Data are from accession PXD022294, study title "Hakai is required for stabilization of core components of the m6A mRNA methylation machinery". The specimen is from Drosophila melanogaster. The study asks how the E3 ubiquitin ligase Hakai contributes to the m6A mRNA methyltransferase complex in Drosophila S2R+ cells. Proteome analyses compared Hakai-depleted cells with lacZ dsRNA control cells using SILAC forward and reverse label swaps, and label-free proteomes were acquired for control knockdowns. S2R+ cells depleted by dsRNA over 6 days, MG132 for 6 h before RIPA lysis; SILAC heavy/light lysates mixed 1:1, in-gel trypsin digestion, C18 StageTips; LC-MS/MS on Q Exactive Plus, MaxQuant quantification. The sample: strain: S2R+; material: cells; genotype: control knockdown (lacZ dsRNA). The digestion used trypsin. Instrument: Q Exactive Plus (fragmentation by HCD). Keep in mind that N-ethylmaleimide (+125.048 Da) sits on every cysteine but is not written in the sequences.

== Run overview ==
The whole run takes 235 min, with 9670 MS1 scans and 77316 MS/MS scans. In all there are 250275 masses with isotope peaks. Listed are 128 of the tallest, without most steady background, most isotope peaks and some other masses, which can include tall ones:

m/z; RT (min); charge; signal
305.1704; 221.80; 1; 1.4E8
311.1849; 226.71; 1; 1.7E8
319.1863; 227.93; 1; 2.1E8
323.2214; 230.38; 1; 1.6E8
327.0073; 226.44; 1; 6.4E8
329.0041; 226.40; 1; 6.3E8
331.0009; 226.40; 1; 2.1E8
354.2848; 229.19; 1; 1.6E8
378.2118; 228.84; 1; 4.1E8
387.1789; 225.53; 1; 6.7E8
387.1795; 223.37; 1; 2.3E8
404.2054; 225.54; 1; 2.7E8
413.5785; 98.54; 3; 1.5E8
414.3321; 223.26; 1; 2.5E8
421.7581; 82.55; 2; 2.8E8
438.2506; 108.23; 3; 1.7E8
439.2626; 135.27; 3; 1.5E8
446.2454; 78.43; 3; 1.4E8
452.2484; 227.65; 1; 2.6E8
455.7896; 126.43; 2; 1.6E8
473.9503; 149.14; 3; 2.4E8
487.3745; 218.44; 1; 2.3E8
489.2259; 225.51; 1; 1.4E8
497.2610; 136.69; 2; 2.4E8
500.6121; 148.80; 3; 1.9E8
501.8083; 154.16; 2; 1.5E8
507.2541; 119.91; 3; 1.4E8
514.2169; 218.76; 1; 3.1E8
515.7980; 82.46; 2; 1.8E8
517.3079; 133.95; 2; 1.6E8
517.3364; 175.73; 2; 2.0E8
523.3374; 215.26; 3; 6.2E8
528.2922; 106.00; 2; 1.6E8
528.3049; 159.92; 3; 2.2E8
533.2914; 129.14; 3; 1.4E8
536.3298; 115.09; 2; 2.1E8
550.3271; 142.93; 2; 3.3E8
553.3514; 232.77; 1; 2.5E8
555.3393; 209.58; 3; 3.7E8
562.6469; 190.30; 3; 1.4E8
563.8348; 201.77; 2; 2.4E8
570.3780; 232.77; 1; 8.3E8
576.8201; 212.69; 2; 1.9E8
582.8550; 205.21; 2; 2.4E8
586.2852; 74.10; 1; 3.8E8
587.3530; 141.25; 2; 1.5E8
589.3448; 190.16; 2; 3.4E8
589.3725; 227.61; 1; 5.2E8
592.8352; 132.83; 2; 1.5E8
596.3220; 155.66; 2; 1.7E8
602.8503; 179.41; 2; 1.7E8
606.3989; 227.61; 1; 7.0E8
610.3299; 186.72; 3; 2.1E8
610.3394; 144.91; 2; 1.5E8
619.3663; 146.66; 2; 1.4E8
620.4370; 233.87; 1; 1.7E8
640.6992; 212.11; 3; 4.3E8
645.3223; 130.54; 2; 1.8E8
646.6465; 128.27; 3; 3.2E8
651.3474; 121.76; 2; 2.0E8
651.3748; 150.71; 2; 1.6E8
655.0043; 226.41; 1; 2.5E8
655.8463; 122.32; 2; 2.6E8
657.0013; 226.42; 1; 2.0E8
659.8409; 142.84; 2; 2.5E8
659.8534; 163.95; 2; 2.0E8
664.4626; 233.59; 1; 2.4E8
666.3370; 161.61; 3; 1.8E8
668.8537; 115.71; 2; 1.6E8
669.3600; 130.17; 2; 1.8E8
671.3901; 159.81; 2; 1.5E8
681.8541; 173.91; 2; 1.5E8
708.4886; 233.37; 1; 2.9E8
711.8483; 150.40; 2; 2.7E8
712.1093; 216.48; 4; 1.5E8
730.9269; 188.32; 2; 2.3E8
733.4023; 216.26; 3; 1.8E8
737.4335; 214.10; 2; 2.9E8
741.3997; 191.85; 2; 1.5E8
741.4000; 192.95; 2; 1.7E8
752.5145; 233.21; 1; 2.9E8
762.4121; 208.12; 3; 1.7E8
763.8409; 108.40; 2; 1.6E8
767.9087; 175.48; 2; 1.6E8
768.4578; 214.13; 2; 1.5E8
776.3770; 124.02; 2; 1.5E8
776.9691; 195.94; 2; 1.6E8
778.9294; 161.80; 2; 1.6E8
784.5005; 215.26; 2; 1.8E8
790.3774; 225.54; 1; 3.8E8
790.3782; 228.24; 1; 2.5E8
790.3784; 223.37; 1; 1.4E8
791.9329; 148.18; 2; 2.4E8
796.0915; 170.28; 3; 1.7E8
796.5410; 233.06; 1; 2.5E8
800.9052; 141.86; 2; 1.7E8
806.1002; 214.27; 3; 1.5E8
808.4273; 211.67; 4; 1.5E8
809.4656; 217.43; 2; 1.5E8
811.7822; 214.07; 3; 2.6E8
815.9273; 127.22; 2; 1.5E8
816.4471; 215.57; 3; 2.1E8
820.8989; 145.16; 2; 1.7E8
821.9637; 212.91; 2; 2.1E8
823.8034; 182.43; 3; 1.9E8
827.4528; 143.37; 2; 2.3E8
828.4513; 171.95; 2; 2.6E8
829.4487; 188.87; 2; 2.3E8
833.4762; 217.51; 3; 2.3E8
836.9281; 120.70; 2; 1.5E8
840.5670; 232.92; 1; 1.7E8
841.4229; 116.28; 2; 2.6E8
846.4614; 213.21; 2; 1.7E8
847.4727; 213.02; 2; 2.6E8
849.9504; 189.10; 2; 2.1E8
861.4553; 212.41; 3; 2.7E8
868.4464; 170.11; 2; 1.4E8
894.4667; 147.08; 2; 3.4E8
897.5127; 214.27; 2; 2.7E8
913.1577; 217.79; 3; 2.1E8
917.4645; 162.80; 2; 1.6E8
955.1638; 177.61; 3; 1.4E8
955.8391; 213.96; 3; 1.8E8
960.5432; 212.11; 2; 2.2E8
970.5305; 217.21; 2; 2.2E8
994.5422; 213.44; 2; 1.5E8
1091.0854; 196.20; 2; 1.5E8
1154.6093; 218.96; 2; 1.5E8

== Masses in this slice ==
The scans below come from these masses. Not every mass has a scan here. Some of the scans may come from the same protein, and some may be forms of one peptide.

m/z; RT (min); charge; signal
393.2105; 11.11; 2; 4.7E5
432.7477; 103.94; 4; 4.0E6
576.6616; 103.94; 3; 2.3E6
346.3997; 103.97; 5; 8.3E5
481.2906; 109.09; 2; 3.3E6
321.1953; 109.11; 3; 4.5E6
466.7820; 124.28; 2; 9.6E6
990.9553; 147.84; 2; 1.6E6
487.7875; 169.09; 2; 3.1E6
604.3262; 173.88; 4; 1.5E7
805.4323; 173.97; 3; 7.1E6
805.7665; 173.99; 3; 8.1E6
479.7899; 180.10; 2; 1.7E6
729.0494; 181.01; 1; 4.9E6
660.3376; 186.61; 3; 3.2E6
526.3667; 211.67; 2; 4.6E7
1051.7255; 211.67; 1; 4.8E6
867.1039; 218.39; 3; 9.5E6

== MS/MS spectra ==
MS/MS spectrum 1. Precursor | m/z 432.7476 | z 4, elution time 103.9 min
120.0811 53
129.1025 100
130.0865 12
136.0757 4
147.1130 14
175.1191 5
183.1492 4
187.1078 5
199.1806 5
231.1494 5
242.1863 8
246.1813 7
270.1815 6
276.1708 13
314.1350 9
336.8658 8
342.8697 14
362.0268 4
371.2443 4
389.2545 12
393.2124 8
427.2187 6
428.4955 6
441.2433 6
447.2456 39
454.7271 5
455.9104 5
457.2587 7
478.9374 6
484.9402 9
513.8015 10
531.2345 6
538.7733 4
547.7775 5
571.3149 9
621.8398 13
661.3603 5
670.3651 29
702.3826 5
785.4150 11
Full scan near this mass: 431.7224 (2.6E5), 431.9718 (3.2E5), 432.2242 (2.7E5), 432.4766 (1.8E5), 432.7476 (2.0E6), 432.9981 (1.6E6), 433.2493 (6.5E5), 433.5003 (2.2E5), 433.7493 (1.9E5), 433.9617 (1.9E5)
Assignment: FKLPTDLKTDHSVVK
Probability: 99%
Peak assignments:
ion	m/z
y1-18	129.1025
imm(F)	120.0811
y12(3+)	447.2456
y12(2+)	670.3651
y1	147.1130
y9(3+)	342.8697
b2	276.1708
y11(2+)	621.8398
y1-17	130.0865
b3	389.2545
y7	785.4150
y9(2+)	513.8015
internal PTD	314.1350
y10(2+)	571.3149
y13(3+)	484.9402
y7(2+)	393.2124
internal KL	242.1863
y2	246.1813
y8(2+)	457.2587
internal LPTD	427.2187
precursor-17(4+)	428.4955
y12-18(2+)	661.3603
b6	702.3826
internal SV	187.1078
b3-18	371.2443

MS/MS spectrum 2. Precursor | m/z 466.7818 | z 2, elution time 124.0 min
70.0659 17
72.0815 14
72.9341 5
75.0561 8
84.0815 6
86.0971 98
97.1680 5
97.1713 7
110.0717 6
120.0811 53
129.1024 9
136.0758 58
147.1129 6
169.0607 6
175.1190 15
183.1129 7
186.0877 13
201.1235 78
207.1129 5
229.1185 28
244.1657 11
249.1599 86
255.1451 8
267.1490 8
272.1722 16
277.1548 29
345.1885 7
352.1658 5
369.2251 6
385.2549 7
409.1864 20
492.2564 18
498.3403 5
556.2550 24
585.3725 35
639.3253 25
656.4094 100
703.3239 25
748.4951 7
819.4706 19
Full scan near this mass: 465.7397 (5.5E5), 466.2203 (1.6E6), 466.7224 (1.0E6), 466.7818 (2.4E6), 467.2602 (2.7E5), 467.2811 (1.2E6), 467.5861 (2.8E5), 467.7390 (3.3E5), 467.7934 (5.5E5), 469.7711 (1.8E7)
Assignment: LYASLLPR
Probability: 99%
Peak assignments:
ion	m/z
y6	656.4094
imm(L/I)	86.0971
a2	249.1599
internal SL	201.1235
imm(Y)	136.0758
y5	585.3725
b2	277.1548
y7	819.4706
imm(P)	70.0659
y2	272.1722
y1	175.1190
y2-17	255.1451
y3	385.2549
internal SL-18	183.1129
y4	498.3403

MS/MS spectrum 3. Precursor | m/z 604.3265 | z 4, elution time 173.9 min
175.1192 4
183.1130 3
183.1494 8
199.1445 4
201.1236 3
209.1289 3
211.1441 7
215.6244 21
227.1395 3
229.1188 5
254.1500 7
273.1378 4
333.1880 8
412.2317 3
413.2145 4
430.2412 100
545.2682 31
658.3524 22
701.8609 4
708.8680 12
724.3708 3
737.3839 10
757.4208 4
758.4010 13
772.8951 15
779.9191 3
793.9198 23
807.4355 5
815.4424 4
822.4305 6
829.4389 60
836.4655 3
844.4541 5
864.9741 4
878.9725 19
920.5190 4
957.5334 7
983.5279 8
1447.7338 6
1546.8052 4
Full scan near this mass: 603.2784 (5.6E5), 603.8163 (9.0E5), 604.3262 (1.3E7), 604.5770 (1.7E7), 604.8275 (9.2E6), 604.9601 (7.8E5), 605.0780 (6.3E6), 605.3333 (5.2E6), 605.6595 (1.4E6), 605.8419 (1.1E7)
Assignment: LPPKQENLPHFDVAAVLDPASR
Probability: 99%
Peak assignments:
ion	m/z
y4	430.2412
b15(2+)	829.4389
y5	545.2682
b14(2+)	793.9198
y6	658.3524
y4(2+)	215.6244
b16(2+)	878.9725
b13(2+)	758.4010
b12(2+)	708.8680
y3	333.1880
a2	183.1494
b2	211.1441
internal LD	229.1188
b7	807.4355
y7	757.4208
y4-17	413.2145
b8	920.5190
y1	175.1192
y5(2+)	273.1378
y4-18	412.2317
internal LD-28	201.1236

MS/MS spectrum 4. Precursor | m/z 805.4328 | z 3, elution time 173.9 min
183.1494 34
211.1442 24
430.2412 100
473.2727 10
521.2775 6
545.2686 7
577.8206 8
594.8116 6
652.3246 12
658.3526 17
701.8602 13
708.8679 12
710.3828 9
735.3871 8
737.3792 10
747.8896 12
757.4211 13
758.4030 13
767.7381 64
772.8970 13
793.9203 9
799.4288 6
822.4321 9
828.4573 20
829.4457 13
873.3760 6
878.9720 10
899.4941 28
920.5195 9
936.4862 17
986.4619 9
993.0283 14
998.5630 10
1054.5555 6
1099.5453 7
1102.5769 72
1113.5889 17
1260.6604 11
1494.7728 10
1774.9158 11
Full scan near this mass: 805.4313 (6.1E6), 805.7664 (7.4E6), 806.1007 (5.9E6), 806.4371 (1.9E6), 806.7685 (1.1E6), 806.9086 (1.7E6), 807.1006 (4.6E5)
Same neutral mass as scan 3, in a different charge state and at about the same time. Shared peaks include scan 3's b13(2+), b14(2+), b15(2+), b16(2+), y4, y5, y6 and y7.
Assignment: LPPKQENLPHFDVAAVLDPASR
Probability: 99%
Peak assignments:
ion	m/z
y4	430.2412
y20(2+)	1102.5769
y21(3+)	767.7381
a2	183.1494
y9	899.4941
b2	211.1442
y8	828.4573
y6	658.3526
y11	1113.5889
b18(2+)	993.0283
y7	757.4211
b13(2+)	758.4030
b15(2+)	829.4457
b12(2+)	708.8679
y14(2+)	747.8896
y12	1260.6604
y14	1494.7728
y10	998.5630
b16(2+)	878.9720
b8	920.5195
b14(2+)	793.9203
internal PKQENL	710.3828
y20(3+)	735.3871
b10(2+)	577.8206
y5	545.2686
precursor-18(3+)	799.4288

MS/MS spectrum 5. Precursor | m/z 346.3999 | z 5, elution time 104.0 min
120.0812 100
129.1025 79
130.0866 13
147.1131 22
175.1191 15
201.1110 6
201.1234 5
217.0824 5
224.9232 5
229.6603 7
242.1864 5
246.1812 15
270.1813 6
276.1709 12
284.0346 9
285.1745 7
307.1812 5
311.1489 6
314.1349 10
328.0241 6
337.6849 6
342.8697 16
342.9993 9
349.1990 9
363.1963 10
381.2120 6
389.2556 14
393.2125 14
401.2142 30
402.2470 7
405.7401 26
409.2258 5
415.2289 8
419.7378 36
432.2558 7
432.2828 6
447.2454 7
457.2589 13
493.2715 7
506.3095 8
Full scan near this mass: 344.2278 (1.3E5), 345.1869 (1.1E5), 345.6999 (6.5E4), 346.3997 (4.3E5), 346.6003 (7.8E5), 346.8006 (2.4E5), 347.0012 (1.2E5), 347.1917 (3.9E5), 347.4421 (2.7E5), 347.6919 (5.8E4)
The same neutral mass as scan 1, in a different charge state and at about the same time. Shared peaks include scan 1's b2, b3, y1, y2, y7(2+), y8(2+), y9(3+) and y12(3+).
Assignment: FKLPTDLKTDHSVVK
Probability: 99%
Peak assignments:
ion	m/z
imm(F)	120.0812
y1-18	129.1025
y1	147.1131
y9(3+)	342.8697
y2	246.1812
b3	389.2556
y7(2+)	393.2125
y1-17	130.0866
y8(2+)	457.2589
b2	276.1709
internal PTD	314.1349
y5(2+)	285.1745
y12(3+)	447.2454
y10(3+)	381.2120
y4	432.2828
internal KL	242.1864
internal TD	217.0824

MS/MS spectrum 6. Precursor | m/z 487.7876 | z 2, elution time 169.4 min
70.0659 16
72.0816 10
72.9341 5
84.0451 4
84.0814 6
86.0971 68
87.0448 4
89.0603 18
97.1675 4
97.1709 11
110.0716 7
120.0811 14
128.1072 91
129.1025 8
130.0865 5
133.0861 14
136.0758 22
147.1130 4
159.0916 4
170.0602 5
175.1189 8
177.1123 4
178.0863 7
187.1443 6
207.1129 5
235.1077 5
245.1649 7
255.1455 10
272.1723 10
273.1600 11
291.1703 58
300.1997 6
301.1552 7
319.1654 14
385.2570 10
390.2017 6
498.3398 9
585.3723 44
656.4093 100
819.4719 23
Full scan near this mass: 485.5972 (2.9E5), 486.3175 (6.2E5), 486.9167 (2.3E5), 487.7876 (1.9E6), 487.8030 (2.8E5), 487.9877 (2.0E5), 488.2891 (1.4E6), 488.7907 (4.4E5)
Relative to scan 2, this peptide measures about 42.01 Da heavier. The peaks in common include scan 2's y1, y2, y3, y4, y5, y6 and y7. Shifted by that mass: scan 2's b2 to 319.1654.
Assignment: (+42.01)-LYASLLPR
Probability: 85%
Alternatives: something else, 15%
Peak assignments:
ion	m/z
y6	656.4093
a1	128.1072
imm(L/I)	86.0971
a2	291.1703
y5	585.3723
y7	819.4719
imm(Y)	136.0758
imm(P)	70.0659
b2	319.1654
y2-17	255.1455
y2	272.1723
y3	385.2570
y4	498.3398
y1	175.1189
b2-18	301.1552
b3	390.2017
internal YA-28	207.1129
internal YA	235.1077

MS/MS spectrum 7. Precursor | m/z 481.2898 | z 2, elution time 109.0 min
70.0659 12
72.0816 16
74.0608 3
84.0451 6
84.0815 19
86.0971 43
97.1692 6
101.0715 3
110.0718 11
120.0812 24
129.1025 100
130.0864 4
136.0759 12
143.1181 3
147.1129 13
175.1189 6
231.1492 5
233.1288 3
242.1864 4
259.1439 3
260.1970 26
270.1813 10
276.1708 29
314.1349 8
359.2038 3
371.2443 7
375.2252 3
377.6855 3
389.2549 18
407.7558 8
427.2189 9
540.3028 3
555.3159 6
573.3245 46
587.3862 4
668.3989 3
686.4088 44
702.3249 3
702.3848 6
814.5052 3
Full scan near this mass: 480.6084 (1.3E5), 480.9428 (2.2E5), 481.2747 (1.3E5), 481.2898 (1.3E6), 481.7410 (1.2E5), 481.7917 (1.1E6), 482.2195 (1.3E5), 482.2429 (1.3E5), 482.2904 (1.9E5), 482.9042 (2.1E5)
Against scan 1, this peptide measures about 766.40 Da lighter. Shared peaks include scan 1's b2, b3, b6 and y1.
Assignment: FKLPTDLK
Probability: 99%
Peak assignments:
ion	m/z
y1-18	129.1025
y5	573.3245
y6	686.4088
imm(L/I)	86.0971
b2	276.1708
y2	260.1970
imm(F)	120.0812
imm(K-17)	84.0815
b3	389.2549
y1	147.1129
imm(P)	70.0659
internal LPTD	427.2189
internal PTD	314.1349
y7(2+)	407.7558
b3-18	371.2443
y5-18	555.3159
b6	702.3848
y1-17	130.0864
y2-18	242.1864
y6-18	668.3989
imm(T)	74.0608
y3	375.2252
y7	814.5052
b2-17	259.1439

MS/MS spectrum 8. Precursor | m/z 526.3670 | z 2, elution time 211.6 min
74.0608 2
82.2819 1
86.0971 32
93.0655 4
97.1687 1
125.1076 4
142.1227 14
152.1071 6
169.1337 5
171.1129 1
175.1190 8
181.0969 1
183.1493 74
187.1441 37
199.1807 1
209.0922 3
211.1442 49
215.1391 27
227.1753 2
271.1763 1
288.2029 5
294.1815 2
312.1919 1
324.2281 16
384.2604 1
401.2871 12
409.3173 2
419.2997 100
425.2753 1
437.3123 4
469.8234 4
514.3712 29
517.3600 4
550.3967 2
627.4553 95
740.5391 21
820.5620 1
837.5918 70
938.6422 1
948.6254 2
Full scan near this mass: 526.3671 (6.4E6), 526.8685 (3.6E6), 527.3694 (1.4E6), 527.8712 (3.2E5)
Assignment: LTPILILLR
Probability: 99%
Peak assignments:
ion	m/z
y7(2+)	419.2997
y5	627.4553
internal PI-28	183.1493
y7	837.5918
internal PI	211.1442
a2	187.1441
imm(L/I)	86.0971
y4	514.3712
b2	215.1391
y6	740.5391
internal PIL	324.2281
y3	401.2871
y1	175.1190
y2	288.2029
internal PILI	437.3123
y8(2+)	469.8234
precursor-18(2+)	517.3600
internal PILIL	550.3967
internal IL	227.1753
imm(T)	74.0608
b3-18	294.1815
internal IL-28	199.1807
y8	938.6422
b4	425.2753
b3	312.1919
y2-17	271.1763
y7-17	820.5620
y3-17	384.2604

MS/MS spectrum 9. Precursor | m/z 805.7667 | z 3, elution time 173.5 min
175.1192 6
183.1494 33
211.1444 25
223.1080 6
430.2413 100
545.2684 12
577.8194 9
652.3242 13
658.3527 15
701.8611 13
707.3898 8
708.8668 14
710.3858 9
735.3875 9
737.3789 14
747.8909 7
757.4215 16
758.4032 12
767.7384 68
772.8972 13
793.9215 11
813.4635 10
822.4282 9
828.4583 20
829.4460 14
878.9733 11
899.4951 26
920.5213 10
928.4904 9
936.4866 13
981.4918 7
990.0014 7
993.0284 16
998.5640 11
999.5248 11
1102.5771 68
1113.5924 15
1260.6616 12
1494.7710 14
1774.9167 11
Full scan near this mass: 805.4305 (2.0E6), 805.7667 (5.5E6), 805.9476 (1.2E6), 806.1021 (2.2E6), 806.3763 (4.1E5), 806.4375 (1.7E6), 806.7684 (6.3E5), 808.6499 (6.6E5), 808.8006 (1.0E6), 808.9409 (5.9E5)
Assignment: LPPKQENLPHFDVAAVLDPASR with an M+1 precursor
Probability: 99%
Peak assignments:
ion	m/z
y4	430.2413
y21(3+)	767.7384
y20(2+)	1102.5771
a2	183.1494
y9	899.4951
b2	211.1444
y8	828.4583
b18(2+)	993.0284
y7	757.4215
y11	1113.5924
y6	658.3527
b12(2+)	708.8668
b15(2+)	829.4460
y14	1494.7710
y12	1260.6616
b13(2+)	758.4032
y5	545.2684
b16(2+)	878.9733
b14(2+)	793.9215
y10	998.5640
b8	920.5213
y20(3+)	735.3875
b10(2+)	577.8194
internal PKQENL	710.3858
y18(2+)	990.0014
y14(2+)	747.8909
y18-17(2+)	981.4918
y1	175.1192

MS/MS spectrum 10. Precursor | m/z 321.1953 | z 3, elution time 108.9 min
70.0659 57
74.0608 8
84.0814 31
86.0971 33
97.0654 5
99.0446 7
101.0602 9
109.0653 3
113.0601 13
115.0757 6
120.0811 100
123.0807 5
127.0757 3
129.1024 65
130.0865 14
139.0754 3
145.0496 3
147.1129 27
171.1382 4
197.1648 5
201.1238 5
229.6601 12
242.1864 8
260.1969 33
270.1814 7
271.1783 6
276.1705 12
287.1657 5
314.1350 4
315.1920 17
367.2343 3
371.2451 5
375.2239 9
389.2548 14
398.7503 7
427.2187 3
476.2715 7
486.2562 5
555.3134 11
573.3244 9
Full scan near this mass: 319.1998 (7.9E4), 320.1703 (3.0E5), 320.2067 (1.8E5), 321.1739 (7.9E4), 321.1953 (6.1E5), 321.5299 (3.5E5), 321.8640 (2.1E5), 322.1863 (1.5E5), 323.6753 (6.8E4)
The same neutral mass as scan 7, at another charge and at about the same time. Shared peaks include scan 7's b2, b3, y1, y2, y3 and y5.
Assignment: FKLPTDLK
Probability: 99%
Peak assignments:
ion	m/z
imm(F)	120.0811
y1-18	129.1024
imm(P)	70.0659
y2	260.1969
imm(L/I)	86.0971
imm(K-17)	84.0814
y1	147.1129
precursor-18(3+)	315.1920
b3	389.2548
y1-17	130.0865
b2	276.1705
y5-18	555.3134
y5	573.3244
y3	375.2239
y1(2+)	74.0608
y2-18	242.1864
y7-18(2+)	398.7503
y4	476.2715
b3-18	371.2451
y5(2+)	287.1657
internal PTD	314.1350
internal LPTD	427.2187

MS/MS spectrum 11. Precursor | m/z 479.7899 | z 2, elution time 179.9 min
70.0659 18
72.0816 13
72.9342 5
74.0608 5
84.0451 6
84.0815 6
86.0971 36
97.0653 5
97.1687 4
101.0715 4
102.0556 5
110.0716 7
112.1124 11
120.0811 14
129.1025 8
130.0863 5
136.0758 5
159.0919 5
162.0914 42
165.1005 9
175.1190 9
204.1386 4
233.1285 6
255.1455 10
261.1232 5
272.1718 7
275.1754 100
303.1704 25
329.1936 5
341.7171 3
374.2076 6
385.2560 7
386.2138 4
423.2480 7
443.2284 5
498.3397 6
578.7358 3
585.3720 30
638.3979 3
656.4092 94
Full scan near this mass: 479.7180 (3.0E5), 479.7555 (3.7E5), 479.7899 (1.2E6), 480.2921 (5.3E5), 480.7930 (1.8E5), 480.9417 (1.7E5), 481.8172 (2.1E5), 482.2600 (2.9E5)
Against scan 2, this peptide measures about 26.02 Da heavier. The peaks in common include scan 2's y1, y2, y3, y4, y5 and y6. Moved by the same mass: that scan's b2 to 303.1704.
Assignment: (+26.02)-LYASLLPR
Probability: 80%
Alternatives: something else, 20%
Peak assignments:
ion	m/z
a2	275.1754
y6	656.4092
imm(L/I)	86.0971
y5	585.3720
b2	303.1704
imm(P)	70.0659
a1	112.1124
y2-17	255.1455
y1	175.1190
y2	272.1718
y3	385.2560
b3	374.2076
y4	498.3397
imm(Y)	136.0758
b4-18	443.2284
y6-18	638.3979

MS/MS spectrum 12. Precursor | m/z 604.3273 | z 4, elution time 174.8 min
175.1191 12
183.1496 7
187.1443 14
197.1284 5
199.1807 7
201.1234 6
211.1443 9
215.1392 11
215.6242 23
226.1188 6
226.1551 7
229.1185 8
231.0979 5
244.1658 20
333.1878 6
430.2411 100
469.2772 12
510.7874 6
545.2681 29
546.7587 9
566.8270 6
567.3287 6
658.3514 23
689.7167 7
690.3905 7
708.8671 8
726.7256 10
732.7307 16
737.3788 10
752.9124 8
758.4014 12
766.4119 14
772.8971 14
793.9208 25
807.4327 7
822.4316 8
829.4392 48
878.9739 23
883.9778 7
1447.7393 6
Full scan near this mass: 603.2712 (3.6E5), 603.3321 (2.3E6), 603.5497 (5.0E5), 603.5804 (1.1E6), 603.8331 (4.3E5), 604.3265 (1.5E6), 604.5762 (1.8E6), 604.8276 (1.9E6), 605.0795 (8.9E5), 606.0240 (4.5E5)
The same precursor as scan 3. The peaks in common include scan 3's b15(2+), b16(2+), y1, y3, y4, y4(2+), y5 and y6.
Assignment: LPPKQENLPHFDVAAVLDPASR
Probability: 99%
Peak assignments:
ion	m/z
y4	430.2411
b15(2+)	829.4392
y5	545.2681
b14(2+)	793.9208
b16(2+)	878.9739
y4(2+)	215.6242
y6	658.3514
y1	175.1191
b13(2+)	758.4014
b2	211.1443
b12(2+)	708.8671
internal LD	229.1185
a2	183.1496
b7	807.4327
internal PK	226.1551
y3	333.1878
internal LD-28	201.1234

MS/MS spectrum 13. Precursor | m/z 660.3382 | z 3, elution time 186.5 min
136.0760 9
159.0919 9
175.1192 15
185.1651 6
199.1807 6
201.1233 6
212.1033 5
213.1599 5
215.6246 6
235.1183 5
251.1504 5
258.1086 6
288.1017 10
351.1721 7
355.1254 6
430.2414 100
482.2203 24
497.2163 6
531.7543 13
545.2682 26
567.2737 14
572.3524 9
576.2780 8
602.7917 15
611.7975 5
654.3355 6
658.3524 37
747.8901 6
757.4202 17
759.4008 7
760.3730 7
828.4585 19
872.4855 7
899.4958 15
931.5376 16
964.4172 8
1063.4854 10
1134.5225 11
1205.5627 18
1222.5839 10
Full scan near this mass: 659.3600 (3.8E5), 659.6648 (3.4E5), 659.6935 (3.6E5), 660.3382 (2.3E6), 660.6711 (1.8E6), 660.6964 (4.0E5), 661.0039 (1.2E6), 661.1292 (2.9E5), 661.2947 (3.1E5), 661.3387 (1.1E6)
Against scan 4, the neutral mass is about 435.28 Da lighter. The peaks in common include that scan's y4, y5, y6, y7, y8, y9 and y14(2+). Shifted by that mass, divided by the ion's charge: scan 4's b14(2+) to 576.2780 (b10(2+) here), b15(2+) to 611.7975 (b11(2+) here).
Assignment: QENLPHFDVAAVLDPASR
Probability: 99%
Peak assignments:
ion	m/z
y4	430.2414
y6	658.3524
y5	545.2682
b8-18(2+)	482.2203
y8	828.4585
b11-17	1205.5627
y7	757.4202
y1	175.1192
y9	899.4958
b11-18(2+)	602.7917
b10-18(2+)	567.2737
b9-18(2+)	531.7543
b10-17	1134.5225
b9-17	1063.4854
b11	1222.5839
b10(2+)	576.2780
b8-17	964.4172
b6-18(2+)	351.1721
precursor-18(3+)	654.3355
internal PHFD	497.2163
internal VL-28	185.1651
y4(2+)	215.6246
b3-17	355.1254
y14(2+)	747.8901
b2	258.1086
b11(2+)	611.7975
internal PH	235.1183
internal VL	213.1599

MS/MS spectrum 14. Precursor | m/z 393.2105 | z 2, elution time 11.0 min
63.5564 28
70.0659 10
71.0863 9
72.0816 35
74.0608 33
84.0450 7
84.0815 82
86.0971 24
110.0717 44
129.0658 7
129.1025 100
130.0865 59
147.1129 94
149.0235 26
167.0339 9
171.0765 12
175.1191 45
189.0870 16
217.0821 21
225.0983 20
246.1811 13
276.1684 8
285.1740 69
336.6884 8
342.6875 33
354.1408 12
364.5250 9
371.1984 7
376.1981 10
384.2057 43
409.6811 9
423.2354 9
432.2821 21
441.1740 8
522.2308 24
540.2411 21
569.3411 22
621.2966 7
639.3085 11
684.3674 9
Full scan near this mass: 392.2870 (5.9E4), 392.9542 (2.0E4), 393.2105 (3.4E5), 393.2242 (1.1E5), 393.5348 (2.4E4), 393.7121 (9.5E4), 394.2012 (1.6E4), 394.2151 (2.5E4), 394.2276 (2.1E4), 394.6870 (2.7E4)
Against scan 5, this peptide measures about 942.56 Da lighter. Recurring here: scan 5's y1, y2, y4 and y5(2+).
Assignment: TDHSVVK
Probability: 99%
Peak assignments:
ion	m/z
y1-18	129.1025
y1	147.1129
imm(K-17)	84.0815
y5(2+)	285.1740
y1-17	130.0865
imm(H)	110.0717
precursor-18(2+)	384.2057
imm(V)	72.0816
a1	74.0608
y6(2+)	342.6875
b5-18	522.2308
y5	569.3411
y4	432.2821
b5	540.2411
b2	217.0821
internal HS	225.0983
a2	189.0870
y2	246.1811
b3	354.1408
b6	639.3085
y6	684.3674
internal HSVV	423.2354
b4	441.1740
y5-18(2+)	276.1684
b6-18	621.2966

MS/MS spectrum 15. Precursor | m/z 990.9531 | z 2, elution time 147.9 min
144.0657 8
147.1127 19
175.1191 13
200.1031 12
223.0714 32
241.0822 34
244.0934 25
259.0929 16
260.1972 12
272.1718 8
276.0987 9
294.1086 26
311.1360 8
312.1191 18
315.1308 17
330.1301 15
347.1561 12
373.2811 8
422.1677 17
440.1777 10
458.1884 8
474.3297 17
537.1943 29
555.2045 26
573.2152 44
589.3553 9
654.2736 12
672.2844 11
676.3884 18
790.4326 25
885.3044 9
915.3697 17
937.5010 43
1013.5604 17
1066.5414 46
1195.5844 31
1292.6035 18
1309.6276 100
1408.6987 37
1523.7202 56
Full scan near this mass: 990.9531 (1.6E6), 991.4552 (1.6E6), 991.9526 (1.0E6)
Assignment: (+42.01)-ESAQDVNEEFNSDTLLK
Probability: 80%
Alternatives: something else, 20%
Peak assignments:
ion	m/z
y11	1309.6276
y13	1523.7202
y9	1066.5414
b5	573.2152
y8	937.5010
y12	1408.6987
b2-18	241.0822
y10	1195.5844
b5-18	555.2045
y7	790.4326
internal QD	244.0934
y1	147.1127
b3-18	312.1191
y6	676.3884
y11-17	1292.6035
b8	915.3697
y4	474.3297
internal AQD	315.1308
b2	259.0929
b3	330.1301
b6-18	654.2736
internal AQ	200.1031
y2	260.1972
b6	672.2844
b4-18	440.1777
y5	589.3553
y3	373.2811
b4	458.1884
a1	144.0657

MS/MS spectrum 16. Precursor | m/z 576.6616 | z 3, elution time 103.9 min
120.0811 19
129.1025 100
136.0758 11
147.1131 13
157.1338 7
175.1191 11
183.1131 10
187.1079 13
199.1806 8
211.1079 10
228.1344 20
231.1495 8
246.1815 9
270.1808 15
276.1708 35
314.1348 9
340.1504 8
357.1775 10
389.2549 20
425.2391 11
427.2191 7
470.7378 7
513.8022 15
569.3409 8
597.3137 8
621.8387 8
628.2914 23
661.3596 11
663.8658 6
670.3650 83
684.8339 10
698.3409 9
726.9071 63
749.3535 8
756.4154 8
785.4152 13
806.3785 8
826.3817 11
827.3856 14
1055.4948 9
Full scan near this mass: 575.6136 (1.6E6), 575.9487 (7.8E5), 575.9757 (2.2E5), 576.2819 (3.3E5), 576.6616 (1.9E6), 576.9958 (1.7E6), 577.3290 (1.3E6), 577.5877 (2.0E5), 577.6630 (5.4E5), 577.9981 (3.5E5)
Same neutral mass as scan 5, at another charge and at about the same time. The peaks in common include scan 5's b2, b3, y1 and y2.
Assignment: FKLPTDLKTDHSVVK
Probability: 99%
Peak assignments:
ion	m/z
y1-18	129.1025
y12(2+)	670.3650
y13(2+)	726.9071
b2	276.1708
b3	389.2549
imm(F)	120.0811
y9(2+)	513.8022
y7	785.4152
internal SV	187.1079
y1	147.1131
y12-18(2+)	661.3596
internal PTD	314.1348
y2	246.1815
y5	569.3409
y11(2+)	621.8387
internal LPTD	427.2191

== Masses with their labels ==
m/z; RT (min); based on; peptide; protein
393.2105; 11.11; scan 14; TDHSVVK; Uggt
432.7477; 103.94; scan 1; FKLPTDLKTDHSVVK; Uggt
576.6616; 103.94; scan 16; FKLPTDLKTDHSVVK; Uggt
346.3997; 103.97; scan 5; FKLPTDLKTDHSVVK; Uggt
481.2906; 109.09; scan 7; FKLPTDLK; Uggt
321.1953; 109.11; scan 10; FKLPTDLK; Uggt
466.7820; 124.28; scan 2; LYASLLPR; Uggt
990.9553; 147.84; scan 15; (+42.01)-ESAQDVNEEFNSDTLLK (uncertain); Uggt, if the peptide is right
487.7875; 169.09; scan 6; (+42.01)-LYASLLPR; Uggt
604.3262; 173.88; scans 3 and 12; LPPKQENLPHFDVAAVLDPASR; Uggt
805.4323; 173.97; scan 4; LPPKQENLPHFDVAAVLDPASR; Uggt
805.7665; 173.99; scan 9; LPPKQENLPHFDVAAVLDPASR with an M+1 precursor; Uggt
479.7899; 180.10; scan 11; (+26.02)-LYASLLPR (uncertain); Uggt, if the peptide is right
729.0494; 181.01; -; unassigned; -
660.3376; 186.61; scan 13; QENLPHFDVAAVLDPASR; Uggt
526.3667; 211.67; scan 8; LTPILILLR; Uggt
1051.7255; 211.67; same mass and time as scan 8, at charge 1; LTPILILLR; Uggt
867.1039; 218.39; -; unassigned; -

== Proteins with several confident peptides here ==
- Scans 1, 2, 3, 4, 5, 6, 7, 8, 9, 10, 12, 13, 14 and 16: 7 peptides of UDP-glucose:glycoprotein glucosyltransferase (Uggt, Q09332). These scans cover residues 929-936, 942-978 and 983-991 of its 1548 residues. Scans 11 and 15 may belong here too.